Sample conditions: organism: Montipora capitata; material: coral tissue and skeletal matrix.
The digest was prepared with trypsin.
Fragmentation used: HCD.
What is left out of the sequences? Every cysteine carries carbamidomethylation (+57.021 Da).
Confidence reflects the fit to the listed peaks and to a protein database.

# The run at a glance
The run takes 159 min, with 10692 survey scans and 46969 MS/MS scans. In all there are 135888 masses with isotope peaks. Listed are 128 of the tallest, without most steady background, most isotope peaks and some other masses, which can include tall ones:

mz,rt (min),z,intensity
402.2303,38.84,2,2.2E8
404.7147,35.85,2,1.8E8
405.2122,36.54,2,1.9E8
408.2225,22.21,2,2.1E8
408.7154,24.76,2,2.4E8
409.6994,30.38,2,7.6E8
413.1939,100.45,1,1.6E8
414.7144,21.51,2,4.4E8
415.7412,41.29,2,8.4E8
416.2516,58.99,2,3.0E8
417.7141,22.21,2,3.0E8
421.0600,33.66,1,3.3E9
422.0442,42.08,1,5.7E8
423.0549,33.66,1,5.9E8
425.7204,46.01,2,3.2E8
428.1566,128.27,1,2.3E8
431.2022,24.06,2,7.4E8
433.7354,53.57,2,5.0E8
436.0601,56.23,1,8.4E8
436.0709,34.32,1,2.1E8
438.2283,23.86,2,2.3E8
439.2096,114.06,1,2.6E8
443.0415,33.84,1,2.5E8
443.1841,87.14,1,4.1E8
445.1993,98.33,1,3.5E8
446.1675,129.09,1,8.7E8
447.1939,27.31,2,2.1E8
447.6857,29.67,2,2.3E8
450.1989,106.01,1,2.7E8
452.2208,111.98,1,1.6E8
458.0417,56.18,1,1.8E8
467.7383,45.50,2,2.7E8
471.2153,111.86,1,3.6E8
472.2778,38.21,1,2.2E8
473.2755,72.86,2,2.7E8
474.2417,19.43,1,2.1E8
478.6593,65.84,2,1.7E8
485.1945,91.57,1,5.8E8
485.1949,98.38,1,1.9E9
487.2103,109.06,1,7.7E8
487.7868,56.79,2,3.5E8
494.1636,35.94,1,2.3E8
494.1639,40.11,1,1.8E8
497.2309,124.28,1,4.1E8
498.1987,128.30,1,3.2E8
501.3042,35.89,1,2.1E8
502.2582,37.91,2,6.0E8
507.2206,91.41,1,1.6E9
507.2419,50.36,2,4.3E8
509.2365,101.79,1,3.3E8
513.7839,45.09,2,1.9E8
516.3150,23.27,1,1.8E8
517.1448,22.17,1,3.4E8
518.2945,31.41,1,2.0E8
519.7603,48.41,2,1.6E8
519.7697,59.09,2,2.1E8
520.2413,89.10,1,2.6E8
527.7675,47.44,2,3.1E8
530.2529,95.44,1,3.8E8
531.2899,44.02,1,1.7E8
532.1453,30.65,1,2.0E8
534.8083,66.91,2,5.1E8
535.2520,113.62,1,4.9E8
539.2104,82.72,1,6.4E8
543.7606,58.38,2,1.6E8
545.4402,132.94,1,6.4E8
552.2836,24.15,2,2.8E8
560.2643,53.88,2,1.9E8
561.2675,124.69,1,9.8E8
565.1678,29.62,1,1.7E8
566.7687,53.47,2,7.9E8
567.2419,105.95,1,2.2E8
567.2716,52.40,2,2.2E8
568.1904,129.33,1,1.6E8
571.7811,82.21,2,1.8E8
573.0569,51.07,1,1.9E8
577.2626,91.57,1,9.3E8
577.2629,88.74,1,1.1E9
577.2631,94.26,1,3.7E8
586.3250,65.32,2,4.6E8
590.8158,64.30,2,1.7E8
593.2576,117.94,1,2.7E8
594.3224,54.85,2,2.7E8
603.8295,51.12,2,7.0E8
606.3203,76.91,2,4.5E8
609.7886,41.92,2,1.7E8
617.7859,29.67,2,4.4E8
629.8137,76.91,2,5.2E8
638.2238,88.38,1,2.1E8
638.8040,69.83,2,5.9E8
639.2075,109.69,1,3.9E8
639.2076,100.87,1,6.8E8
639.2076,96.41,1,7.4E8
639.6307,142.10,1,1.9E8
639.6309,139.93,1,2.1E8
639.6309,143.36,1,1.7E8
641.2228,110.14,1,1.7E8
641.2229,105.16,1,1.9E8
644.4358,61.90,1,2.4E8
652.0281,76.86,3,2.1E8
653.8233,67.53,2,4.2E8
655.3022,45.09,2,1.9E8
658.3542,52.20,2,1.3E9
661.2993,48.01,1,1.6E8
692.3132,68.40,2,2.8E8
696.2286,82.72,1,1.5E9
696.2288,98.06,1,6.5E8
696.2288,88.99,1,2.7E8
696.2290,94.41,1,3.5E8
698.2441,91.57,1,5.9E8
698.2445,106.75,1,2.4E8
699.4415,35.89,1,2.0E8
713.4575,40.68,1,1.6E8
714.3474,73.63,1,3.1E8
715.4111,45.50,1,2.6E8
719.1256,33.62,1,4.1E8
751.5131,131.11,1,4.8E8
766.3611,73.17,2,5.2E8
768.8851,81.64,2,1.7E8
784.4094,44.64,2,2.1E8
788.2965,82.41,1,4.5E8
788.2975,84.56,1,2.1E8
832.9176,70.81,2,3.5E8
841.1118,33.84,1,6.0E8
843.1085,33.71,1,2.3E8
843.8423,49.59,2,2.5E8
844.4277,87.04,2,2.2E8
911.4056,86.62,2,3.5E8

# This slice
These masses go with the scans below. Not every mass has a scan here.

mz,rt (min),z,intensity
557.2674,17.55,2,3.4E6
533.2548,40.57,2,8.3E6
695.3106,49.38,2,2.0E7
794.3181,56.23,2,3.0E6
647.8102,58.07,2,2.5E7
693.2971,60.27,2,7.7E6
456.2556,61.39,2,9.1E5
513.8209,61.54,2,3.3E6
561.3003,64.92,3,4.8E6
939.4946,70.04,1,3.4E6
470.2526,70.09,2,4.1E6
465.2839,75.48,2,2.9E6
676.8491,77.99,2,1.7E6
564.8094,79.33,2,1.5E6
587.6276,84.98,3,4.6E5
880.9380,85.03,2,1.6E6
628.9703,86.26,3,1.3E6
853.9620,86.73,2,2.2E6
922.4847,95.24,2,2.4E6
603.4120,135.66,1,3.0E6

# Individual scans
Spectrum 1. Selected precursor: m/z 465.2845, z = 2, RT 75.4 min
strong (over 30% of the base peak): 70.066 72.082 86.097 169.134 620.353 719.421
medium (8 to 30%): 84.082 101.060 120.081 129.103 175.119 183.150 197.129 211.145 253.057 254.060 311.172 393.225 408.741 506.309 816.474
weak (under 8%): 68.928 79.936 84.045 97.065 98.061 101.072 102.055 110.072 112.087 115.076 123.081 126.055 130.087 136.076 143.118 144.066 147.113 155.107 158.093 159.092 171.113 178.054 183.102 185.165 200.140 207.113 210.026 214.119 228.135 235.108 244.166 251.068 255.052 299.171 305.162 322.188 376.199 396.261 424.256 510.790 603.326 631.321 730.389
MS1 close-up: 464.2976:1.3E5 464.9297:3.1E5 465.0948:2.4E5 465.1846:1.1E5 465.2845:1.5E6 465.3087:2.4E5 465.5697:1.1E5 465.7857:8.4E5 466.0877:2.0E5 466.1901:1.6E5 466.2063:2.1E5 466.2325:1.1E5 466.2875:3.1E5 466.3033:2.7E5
Fragment assignments:
70.066  P immonium
72.082  V immonium
86.097  L/I immonium
112.087  R-NH3 immonium
120.081  F immonium
158.093  y1-NH3
169.134  int(PV-CO)
175.119  y1
183.150  a2
197.129  int(PV)
200.140  int(NI-CO)
211.145  b2
214.119  int(VN)
228.135  int(NI)
299.171  int(NIA)
305.162  y2-NH3
311.172  int(PVN)
322.188  y2
376.199  y3-NH3
393.225  y3
396.261  a4
408.741  y7(2+)
424.256  b4
506.309  y4
603.326  y5-NH3
620.353  y5
719.421  y6
816.474  y7
First choice: LPVNIAFR
P(correct): 99%

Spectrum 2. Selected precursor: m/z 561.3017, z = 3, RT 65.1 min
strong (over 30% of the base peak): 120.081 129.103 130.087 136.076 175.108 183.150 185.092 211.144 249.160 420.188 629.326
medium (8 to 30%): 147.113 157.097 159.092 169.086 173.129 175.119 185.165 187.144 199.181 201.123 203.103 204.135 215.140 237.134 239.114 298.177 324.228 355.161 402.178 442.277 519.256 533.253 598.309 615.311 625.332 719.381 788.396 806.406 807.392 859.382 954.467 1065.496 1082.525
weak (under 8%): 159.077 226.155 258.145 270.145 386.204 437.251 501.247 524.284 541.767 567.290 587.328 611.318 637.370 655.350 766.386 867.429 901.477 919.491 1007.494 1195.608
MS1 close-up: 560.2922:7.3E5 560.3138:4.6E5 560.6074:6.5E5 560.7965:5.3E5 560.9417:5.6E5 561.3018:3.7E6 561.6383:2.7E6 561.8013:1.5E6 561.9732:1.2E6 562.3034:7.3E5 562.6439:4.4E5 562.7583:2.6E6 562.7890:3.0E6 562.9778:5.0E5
Fragment assignments: nothing assigned
First choice: unknown

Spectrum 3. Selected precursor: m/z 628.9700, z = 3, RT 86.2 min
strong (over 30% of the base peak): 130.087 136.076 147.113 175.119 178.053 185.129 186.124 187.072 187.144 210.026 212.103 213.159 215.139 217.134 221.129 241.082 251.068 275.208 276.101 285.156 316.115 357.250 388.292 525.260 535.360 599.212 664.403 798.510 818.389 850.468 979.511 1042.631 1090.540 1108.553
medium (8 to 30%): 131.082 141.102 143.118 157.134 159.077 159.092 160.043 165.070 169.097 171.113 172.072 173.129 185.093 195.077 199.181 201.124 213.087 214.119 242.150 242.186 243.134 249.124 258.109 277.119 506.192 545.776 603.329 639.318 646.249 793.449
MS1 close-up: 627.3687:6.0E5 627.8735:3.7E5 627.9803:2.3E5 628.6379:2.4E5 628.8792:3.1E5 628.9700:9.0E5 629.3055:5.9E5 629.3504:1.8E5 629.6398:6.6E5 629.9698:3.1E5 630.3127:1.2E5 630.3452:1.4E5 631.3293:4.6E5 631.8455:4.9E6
Fragment assignments:
130.087  y1-NH3
131.082  a2
147.113  y1
159.077  b2
275.208  y2
316.115  int(EEG)
388.292  y3
506.192  int(TM[+15.9949]QE)
535.360  y4
545.776  y9-H2O(2+)
646.249  b6-H2O
664.403  y5
793.449  y6
850.468  y7
979.511  y8
1090.540  y9-H2O
1108.553  y9
First choice: GTM[+15.9949]QETIEEGEEFLKK
P(correct): 99%

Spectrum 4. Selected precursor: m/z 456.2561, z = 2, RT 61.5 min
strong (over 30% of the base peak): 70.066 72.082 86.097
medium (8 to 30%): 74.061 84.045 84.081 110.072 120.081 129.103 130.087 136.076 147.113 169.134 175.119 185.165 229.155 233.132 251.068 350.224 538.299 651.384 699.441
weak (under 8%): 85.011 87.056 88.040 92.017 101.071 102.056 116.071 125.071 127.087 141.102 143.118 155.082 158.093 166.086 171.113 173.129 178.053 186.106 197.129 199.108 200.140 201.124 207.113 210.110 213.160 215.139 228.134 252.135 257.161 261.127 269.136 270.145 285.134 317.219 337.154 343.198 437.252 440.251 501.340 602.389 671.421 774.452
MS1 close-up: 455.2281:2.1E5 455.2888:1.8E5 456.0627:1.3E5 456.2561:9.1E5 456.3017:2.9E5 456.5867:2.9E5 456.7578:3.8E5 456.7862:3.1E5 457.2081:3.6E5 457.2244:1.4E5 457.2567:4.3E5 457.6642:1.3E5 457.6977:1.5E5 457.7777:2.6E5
Fragment assignments:
72.082  V immonium
74.061  T immonium
86.097  L/I immonium
136.076  Y immonium
158.093  y1-NH3
175.119  y1
197.129  b2-CH4SO
233.132  a2
257.161  y2-NH3
261.127  b2
437.252  y3
538.299  y4
651.384  y5
First choice: M[+15.9949]LLTYVR
P(correct): 55%

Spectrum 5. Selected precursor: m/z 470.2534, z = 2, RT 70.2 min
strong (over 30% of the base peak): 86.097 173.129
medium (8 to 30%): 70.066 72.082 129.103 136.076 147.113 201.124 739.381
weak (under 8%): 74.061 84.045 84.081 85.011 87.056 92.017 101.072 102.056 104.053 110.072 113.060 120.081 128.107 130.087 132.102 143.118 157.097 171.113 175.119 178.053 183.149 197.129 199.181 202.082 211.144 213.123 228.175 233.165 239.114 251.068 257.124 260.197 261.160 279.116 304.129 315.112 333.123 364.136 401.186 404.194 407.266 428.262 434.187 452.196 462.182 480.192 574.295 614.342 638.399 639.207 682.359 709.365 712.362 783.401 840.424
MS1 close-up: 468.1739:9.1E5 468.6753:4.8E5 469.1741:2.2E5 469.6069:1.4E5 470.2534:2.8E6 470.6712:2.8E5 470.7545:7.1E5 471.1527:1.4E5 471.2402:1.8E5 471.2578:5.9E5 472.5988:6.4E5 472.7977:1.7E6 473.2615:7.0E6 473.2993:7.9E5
Fragment assignments:
84.081  K-NH3 immonium
86.097  L/I immonium
104.053  M immonium
120.081  F immonium
129.103  y1-H2O
130.087  y1-NH3
143.118  int(LG-CO)
147.113  y1
171.113  int(LG)
173.129  a2
201.124  b2
202.082  int(GGS)
233.165  int(FI-CO)
260.197  y2
261.160  int(FI)
279.116  int(MF)
333.123  int(GGSM)
407.266  y3
682.359  y6
739.381  y7
First choice: SLGGSMFIK
P(correct): 98%

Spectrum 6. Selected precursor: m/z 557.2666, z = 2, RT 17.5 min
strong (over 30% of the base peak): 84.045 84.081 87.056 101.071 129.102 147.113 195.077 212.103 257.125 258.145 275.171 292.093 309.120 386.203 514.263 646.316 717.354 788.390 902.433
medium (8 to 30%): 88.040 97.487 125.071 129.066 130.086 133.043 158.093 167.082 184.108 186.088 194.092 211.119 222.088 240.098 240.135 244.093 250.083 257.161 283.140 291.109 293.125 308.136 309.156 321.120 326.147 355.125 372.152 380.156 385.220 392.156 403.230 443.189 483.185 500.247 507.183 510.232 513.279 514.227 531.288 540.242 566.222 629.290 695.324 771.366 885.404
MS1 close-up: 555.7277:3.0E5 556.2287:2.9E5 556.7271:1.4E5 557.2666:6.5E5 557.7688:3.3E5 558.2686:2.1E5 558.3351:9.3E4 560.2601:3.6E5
Fragment assignments:
84.045  Q-NH3 immonium
84.081  K-NH3 immonium
87.056  a1
88.040  D immonium
101.071  Q immonium
129.102  y1-H2O
130.086  y1-NH3
147.113  y1
158.093  int(NA-CO)
184.108  a2
186.088  int(NA)
194.092  b2-H2O
195.077  b2-NH3
212.103  b2
244.093  int(DQ)
257.125  int(QQ)
257.161  y2-H2O
258.145  y2-NH3
275.171  y2
283.140  int(PNA)
308.136  b3-H2O
309.120  b3-NH3
326.147  b3
372.152  int(DQQ)
380.156  b4-NH3
385.220  y3-H2O
386.203  y3-NH3
403.230  y3
443.189  int(ADQQ)
500.247  y9(2+)
513.279  y4-H2O
514.263  y4-NH3
531.288  y4
566.222  b6-NH3
629.290  y5-NH3
646.316  y5
717.354  y6
771.366  y7-NH3
788.390  y7
885.404  y8-NH3
902.433  y8
First choice: NPNAADQQQK
P(correct): 90%

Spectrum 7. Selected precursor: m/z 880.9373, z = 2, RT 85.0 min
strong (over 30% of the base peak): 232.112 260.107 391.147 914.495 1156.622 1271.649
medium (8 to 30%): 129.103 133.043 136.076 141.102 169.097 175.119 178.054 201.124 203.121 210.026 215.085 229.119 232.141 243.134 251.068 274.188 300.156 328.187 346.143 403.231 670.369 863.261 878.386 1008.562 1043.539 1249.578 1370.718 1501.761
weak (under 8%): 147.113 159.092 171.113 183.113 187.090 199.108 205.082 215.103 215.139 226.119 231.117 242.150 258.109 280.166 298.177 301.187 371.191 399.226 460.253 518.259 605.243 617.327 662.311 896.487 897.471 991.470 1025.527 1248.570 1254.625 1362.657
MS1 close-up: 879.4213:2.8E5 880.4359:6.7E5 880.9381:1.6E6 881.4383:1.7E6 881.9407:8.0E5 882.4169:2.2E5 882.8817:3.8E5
Fragment assignments:
133.043  a1
171.113  int(PT-CO)
175.119  y1
183.113  int(TV-H2O)
199.108  int(PT)
201.124  int(TV)
203.121  int(VM-CO)
215.103  int(VD)
215.139  int(LE-CO)
229.119  int(DL)
231.117  int(VM)
232.112  a2
243.134  int(LE)
260.107  b2
274.188  y2
280.166  int(PTV-H2O)
298.177  int(PTV)
328.187  int(VDL)
346.143  int(MVD)
391.147  b3
403.231  y3
518.259  y4
605.243  b5
617.327  y5
896.487  y8-H2O
897.471  y8-NH3
914.495  y8
1025.527  y9-H2O
1043.539  y9
1156.622  y10
1254.625  y11-NH3
1271.649  y11
1370.718  y12
1501.761  y13
First choice: CVMVDLEPTVVDEVR
P(correct): 99%

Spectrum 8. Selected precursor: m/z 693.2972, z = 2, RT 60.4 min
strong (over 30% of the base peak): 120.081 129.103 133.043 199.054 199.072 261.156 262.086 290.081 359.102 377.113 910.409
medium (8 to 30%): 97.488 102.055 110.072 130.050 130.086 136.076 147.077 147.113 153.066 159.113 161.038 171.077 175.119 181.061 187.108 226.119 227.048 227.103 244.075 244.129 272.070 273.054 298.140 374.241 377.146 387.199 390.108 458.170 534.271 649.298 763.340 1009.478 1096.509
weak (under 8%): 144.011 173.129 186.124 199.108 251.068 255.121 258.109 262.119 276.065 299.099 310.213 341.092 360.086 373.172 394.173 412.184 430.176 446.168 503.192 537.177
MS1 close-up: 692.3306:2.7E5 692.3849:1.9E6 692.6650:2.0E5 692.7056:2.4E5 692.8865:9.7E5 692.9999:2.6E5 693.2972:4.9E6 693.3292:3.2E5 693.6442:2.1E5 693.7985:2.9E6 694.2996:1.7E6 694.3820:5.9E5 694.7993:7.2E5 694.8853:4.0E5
Fragment assignments:
102.055  E immonium
120.081  F immonium
129.103  y1-H2O
130.086  y1-NH3
133.043  a1
147.113  y1
159.113  int(SV-CO)
187.108  int(SV)
244.129  y2-NH3
261.156  y2
262.086  a2
262.119  int(FN)
272.070  b2-H2O
276.065  int(DC)
290.081  b2
359.102  b3-H2O
373.172  y6-H2O(2+)
374.241  y3
377.113  b3
377.146  int(FND)
390.108  int(NDC)
458.170  b4-H2O
503.192  int(NDCL)
534.271  y4
537.177  int(FNDC)
649.298  y5
763.340  y6
910.409  y7
1009.478  y8
1096.509  y9
First choice: CESVFNDCLNK
P(correct): 99%

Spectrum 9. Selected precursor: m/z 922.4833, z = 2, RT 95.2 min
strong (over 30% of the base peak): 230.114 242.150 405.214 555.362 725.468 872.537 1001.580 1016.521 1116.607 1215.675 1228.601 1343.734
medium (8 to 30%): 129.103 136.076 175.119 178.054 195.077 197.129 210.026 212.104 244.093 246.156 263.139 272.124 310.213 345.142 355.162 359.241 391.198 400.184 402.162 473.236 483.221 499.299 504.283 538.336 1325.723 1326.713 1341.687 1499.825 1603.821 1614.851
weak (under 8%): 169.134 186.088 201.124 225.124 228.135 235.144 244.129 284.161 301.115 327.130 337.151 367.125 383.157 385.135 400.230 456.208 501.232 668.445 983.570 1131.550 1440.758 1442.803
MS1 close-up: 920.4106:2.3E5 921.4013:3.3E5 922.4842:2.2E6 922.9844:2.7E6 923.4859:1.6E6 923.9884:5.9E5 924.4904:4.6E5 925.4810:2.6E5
Fragment assignments:
169.134  int(PV-CO)
175.119  y1
197.129  int(PV)
212.104  b2-H2O
228.135  int(VQ)
230.114  b2
244.093  int(QD)
246.156  y2
272.124  int(DGV)
301.115  int(QDG)
310.213  int(LPV)
327.130  b3-H2O
345.142  b3
359.241  y3
385.135  b4-NH3
400.184  int(QDGV)
402.162  b4
473.236  a5
483.221  b5-H2O
501.232  b5
538.336  y5-NH3
555.362  y5
668.445  y6
725.468  y7
872.537  y8
983.570  y9-H2O
1001.580  y9
1116.607  y10
1215.675  y11
1325.723  y12-H2O
1326.713  y12-NH3
1343.734  y12
1442.803  y13
1499.825  y14
1614.851  y15
First choice: TQDGVQVDEFGLPVLAR
P(correct): 99%
Likely also present: IQYVLPDGSMLEVGPAR, 2+, precursor 922.98. Ions: b2 242.150, y4 400.230, b3 405.214, y5 499.299, b4 504.283, y10 1016.521, y11 1131.550, y12 1228.601, y13 1341.687, y14 1440.758, y15 1603.821

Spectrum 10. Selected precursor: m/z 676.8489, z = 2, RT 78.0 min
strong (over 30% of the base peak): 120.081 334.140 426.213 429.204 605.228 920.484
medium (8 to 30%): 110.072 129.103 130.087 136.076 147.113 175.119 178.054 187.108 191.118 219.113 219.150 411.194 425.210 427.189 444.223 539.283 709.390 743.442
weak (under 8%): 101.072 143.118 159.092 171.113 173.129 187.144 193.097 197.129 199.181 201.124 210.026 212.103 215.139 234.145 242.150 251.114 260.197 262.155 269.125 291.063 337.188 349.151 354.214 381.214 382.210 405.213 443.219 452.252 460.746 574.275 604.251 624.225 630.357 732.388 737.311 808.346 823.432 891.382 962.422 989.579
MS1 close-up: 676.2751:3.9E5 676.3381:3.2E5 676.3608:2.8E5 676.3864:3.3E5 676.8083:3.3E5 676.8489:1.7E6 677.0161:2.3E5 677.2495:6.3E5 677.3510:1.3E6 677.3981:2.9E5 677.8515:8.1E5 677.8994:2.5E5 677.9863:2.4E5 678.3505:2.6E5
Fragment assignments:
120.081  F immonium
129.103  y1-H2O
130.087  y1-NH3
147.113  y1
191.118  a2
219.113  b2
234.145  y2
269.125  int(PNG)
334.140  b3
381.214  y3
382.210  int(PNGL)
452.252  y4
460.746  y9(2+)
539.283  y5
709.390  y7
823.432  y8
920.484  y9
First choice: FADVPNGLSAFSK
P(correct): 99%

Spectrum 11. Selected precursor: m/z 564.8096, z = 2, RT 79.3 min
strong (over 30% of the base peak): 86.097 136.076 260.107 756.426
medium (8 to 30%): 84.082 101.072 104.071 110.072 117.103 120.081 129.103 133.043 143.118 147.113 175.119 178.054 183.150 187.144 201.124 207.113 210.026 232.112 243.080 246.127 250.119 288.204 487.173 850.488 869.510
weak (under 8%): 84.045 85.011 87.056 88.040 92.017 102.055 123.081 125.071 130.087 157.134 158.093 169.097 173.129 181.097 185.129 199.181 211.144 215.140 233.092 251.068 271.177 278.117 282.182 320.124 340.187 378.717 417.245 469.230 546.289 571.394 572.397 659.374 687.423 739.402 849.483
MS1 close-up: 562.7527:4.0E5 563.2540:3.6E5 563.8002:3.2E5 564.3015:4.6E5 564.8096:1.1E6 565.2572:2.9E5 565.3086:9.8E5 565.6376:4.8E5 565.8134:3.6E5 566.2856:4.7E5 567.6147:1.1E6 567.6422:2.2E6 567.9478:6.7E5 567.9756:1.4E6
Fragment assignments:
84.045  E-H2O immonium
86.097  L/I immonium
102.055  E immonium
133.043  C(cam) immonium
158.093  y1-NH3
175.119  y1
183.150  int(IP-CO)
211.144  int(IP)
232.112  a2
260.107  b2
271.177  y2-NH3
288.204  y2
340.187  int(PLE)
378.717  y6(2+)
417.245  y3
469.230  int(PLEE)
546.289  y4
659.374  y5
739.402  y6-NH3
756.426  y6
869.510  y7
First choice: VCIPLEELR
P(correct): 99%

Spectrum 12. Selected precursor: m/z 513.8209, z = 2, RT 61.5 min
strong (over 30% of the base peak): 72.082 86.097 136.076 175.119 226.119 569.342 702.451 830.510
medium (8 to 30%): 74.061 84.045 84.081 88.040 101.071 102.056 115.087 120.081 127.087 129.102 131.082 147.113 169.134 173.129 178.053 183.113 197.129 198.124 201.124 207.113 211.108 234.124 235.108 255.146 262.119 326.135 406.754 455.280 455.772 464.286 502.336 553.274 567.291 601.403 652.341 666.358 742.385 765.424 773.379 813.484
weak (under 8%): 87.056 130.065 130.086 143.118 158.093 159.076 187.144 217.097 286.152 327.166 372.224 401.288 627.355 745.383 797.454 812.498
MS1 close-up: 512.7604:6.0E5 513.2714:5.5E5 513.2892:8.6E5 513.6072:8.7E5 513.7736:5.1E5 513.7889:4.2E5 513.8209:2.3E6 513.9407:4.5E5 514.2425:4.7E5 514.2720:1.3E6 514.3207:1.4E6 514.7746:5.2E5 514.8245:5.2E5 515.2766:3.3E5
Fragment assignments:
72.082  V immonium
74.061  T immonium
84.045  Q-NH3 immonium
86.097  L/I immonium
101.071  Q immonium
158.093  y1-NH3
169.134  a2
173.129  int(TV-CO)
175.119  y1
183.113  int(TV-H2O)
197.129  b2
198.124  int(PQ-CO)
201.124  int(TV)
226.119  int(PQ)
327.166  int(PQT)
401.288  y3
406.754  y7-H2O(2+)
455.280  y8-H2O(2+)
455.772  y8-NH3(2+)
464.286  y8(2+)
502.336  y4
601.403  y5
702.451  y6
812.498  y7-H2O
813.484  y7-NH3
830.510  y7
First choice: VPQTVTLIR
P(correct): 99%

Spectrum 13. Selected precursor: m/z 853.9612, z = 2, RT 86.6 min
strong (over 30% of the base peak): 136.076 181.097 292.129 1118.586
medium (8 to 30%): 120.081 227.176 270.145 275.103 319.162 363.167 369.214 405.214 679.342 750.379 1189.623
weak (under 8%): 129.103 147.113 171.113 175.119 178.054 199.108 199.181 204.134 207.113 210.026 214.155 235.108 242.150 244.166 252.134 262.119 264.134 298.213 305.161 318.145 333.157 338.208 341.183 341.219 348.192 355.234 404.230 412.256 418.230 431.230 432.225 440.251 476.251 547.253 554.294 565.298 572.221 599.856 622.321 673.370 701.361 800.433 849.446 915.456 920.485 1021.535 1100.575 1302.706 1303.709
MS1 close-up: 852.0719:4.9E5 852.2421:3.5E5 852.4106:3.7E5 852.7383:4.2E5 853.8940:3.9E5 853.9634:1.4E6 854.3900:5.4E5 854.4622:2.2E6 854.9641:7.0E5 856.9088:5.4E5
Fragment assignments:
120.081  F immonium
129.103  y1-H2O
136.076  Y immonium
147.113  y1
171.113  int(AV)
181.097  int(PT-H2O)
199.108  int(PT)
199.181  int(IL-CO)
204.134  y2
214.155  int(QI-CO)
227.176  int(IL)
242.150  int(QI)
252.134  int(APT-H2O)
262.119  int(GGF)
264.134  a2
270.145  int(APT)
275.103  b2-NH3
292.129  b2
298.213  int(ILA)
319.162  y3
333.157  int(AGGF)
341.183  int(APTA)
355.234  int(QIL)
369.214  int(PTAV)
405.214  b3
418.230  y4
440.251  int(PTAVA)
565.298  y5
622.321  y6
679.342  y7
750.379  y8
849.446  y9
920.485  y10
1021.535  y11
1100.575  y12-H2O
1118.586  y12
1189.623  y13
1302.706  y14
1303.709  y14 13C
First choice: YQILAPTAVAGGFVDGK
P(correct): 99%

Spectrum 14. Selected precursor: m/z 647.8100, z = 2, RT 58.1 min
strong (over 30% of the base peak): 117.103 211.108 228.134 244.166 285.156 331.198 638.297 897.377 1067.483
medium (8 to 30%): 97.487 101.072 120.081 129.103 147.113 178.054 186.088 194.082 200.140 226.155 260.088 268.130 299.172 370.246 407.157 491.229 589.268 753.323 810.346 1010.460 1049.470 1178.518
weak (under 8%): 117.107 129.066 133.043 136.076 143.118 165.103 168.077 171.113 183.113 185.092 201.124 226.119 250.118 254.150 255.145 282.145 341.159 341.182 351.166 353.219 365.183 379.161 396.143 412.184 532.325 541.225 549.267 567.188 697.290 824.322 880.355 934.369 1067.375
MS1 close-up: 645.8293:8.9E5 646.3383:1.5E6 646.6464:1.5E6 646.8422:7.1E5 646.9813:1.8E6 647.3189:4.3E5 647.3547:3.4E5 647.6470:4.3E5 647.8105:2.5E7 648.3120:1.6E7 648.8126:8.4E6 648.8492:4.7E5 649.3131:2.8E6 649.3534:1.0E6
Fragment assignments:
101.072  Q immonium
120.081  F immonium
129.103  y1-H2O
133.043  C(cam) immonium
143.118  int(GL-CO)
147.113  y1
171.113  int(GL)
183.113  int(LS-H2O)
185.092  int(SP)
186.088  int(QG)
200.140  a2
201.124  int(LS)
211.108  b2-NH3
226.155  y2-H2O
228.134  b2
244.166  y2
260.088  int(SGD)
268.130  b3-NH3
285.156  b3
299.172  int(QGL)
331.198  y3
407.157  int(SGDF)
491.229  y4
589.268  y11-H2O(2+)
638.297  y5
753.323  y6
810.346  y7
880.355  y8-NH3
897.377  y8
1010.460  y9
1049.470  y10-H2O
1067.483  y10
1178.518  y11-NH3
First choice: VQGLSGDFCSPK
P(correct): 99%

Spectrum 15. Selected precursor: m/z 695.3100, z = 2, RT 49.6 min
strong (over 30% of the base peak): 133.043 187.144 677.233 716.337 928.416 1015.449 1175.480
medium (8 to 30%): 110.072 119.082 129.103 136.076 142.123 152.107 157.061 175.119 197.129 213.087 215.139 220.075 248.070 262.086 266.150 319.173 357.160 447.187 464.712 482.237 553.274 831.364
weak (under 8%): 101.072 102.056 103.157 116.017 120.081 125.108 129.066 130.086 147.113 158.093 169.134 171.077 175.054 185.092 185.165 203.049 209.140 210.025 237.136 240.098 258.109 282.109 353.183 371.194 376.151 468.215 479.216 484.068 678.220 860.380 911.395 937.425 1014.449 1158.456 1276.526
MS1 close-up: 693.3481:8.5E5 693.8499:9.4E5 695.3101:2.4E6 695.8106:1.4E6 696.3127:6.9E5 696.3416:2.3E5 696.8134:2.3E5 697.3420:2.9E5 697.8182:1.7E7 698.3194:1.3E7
Fragment assignments:
133.043  C(cam) immonium
136.076  Y immonium
158.093  y1-NH3
175.119  y1
185.092  int(SP)
187.144  a2
197.129  b2-H2O
213.087  int(PD)
215.139  b2
220.075  int(CS-CO)
248.070  int(CS)
262.086  int(TC)
319.173  y3
357.160  b3-H2O
376.151  int(PDY)
447.187  int(PDYA)
464.712  y8(2+)
482.237  y4
553.274  y5
716.337  y6
831.364  y7
911.395  y8-NH3
928.416  y8
1015.449  y9
1158.456  y10-NH3
1175.480  y10
1276.526  y11
First choice: LTCSPDYAYGSR
P(correct): 99%

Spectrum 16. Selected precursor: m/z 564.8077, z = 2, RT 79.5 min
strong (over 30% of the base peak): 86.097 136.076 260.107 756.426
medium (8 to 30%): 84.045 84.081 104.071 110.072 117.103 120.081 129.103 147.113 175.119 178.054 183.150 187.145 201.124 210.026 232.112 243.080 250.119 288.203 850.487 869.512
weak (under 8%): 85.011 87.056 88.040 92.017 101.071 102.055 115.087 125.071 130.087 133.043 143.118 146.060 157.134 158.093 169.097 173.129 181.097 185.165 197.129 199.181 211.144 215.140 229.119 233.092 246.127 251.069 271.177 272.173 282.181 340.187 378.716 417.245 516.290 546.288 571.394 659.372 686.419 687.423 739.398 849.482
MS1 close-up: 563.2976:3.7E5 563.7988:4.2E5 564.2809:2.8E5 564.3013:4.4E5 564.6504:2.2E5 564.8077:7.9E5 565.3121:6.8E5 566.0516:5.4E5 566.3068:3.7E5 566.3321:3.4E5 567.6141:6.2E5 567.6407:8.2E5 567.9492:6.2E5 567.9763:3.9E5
The same precursor as scan 11 and at about the same time. Shared peaks include scan 11's y1, y2, y3, y4, y5, y6, y6(2+) and y7.
Fragment assignments:
84.045  E-H2O immonium
86.097  L/I immonium
102.055  E immonium
133.043  C(cam) immonium
158.093  y1-NH3
175.119  y1
183.150  int(IP-CO)
211.144  int(IP)
232.112  a2
260.107  b2
271.177  y2-NH3
288.203  y2
340.187  int(PLE)
378.716  y6(2+)
417.245  y3
546.288  y4
659.372  y5
739.398  y6-NH3
756.426  y6
869.512  y7
First choice: VCIPLEELR
P(correct): 99%

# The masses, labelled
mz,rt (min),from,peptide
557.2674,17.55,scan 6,NPNAADQQQK
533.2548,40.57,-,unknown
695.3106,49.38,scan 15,LTCSPDYAYGSR
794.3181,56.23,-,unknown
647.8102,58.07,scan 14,VQGLSGDFCSPK
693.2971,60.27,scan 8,CESVFNDCLNK
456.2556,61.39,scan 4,M[+15.9949]LLTYVR (uncertain)
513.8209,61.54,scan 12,VPQTVTLIR
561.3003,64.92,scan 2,unknown
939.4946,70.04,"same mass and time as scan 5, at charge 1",SLGGSMFIK
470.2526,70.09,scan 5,SLGGSMFIK
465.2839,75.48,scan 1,LPVNIAFR
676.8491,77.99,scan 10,FADVPNGLSAFSK
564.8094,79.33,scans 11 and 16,VCIPLEELR
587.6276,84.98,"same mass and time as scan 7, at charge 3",CVMVDLEPTVVDEVR
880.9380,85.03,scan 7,CVMVDLEPTVVDEVR
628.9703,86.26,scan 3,GTM[+15.9949]QETIEEGEEFLKK
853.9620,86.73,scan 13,YQILAPTAVAGGFVDGK
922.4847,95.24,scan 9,TQDGVQVDEFGLPVLAR
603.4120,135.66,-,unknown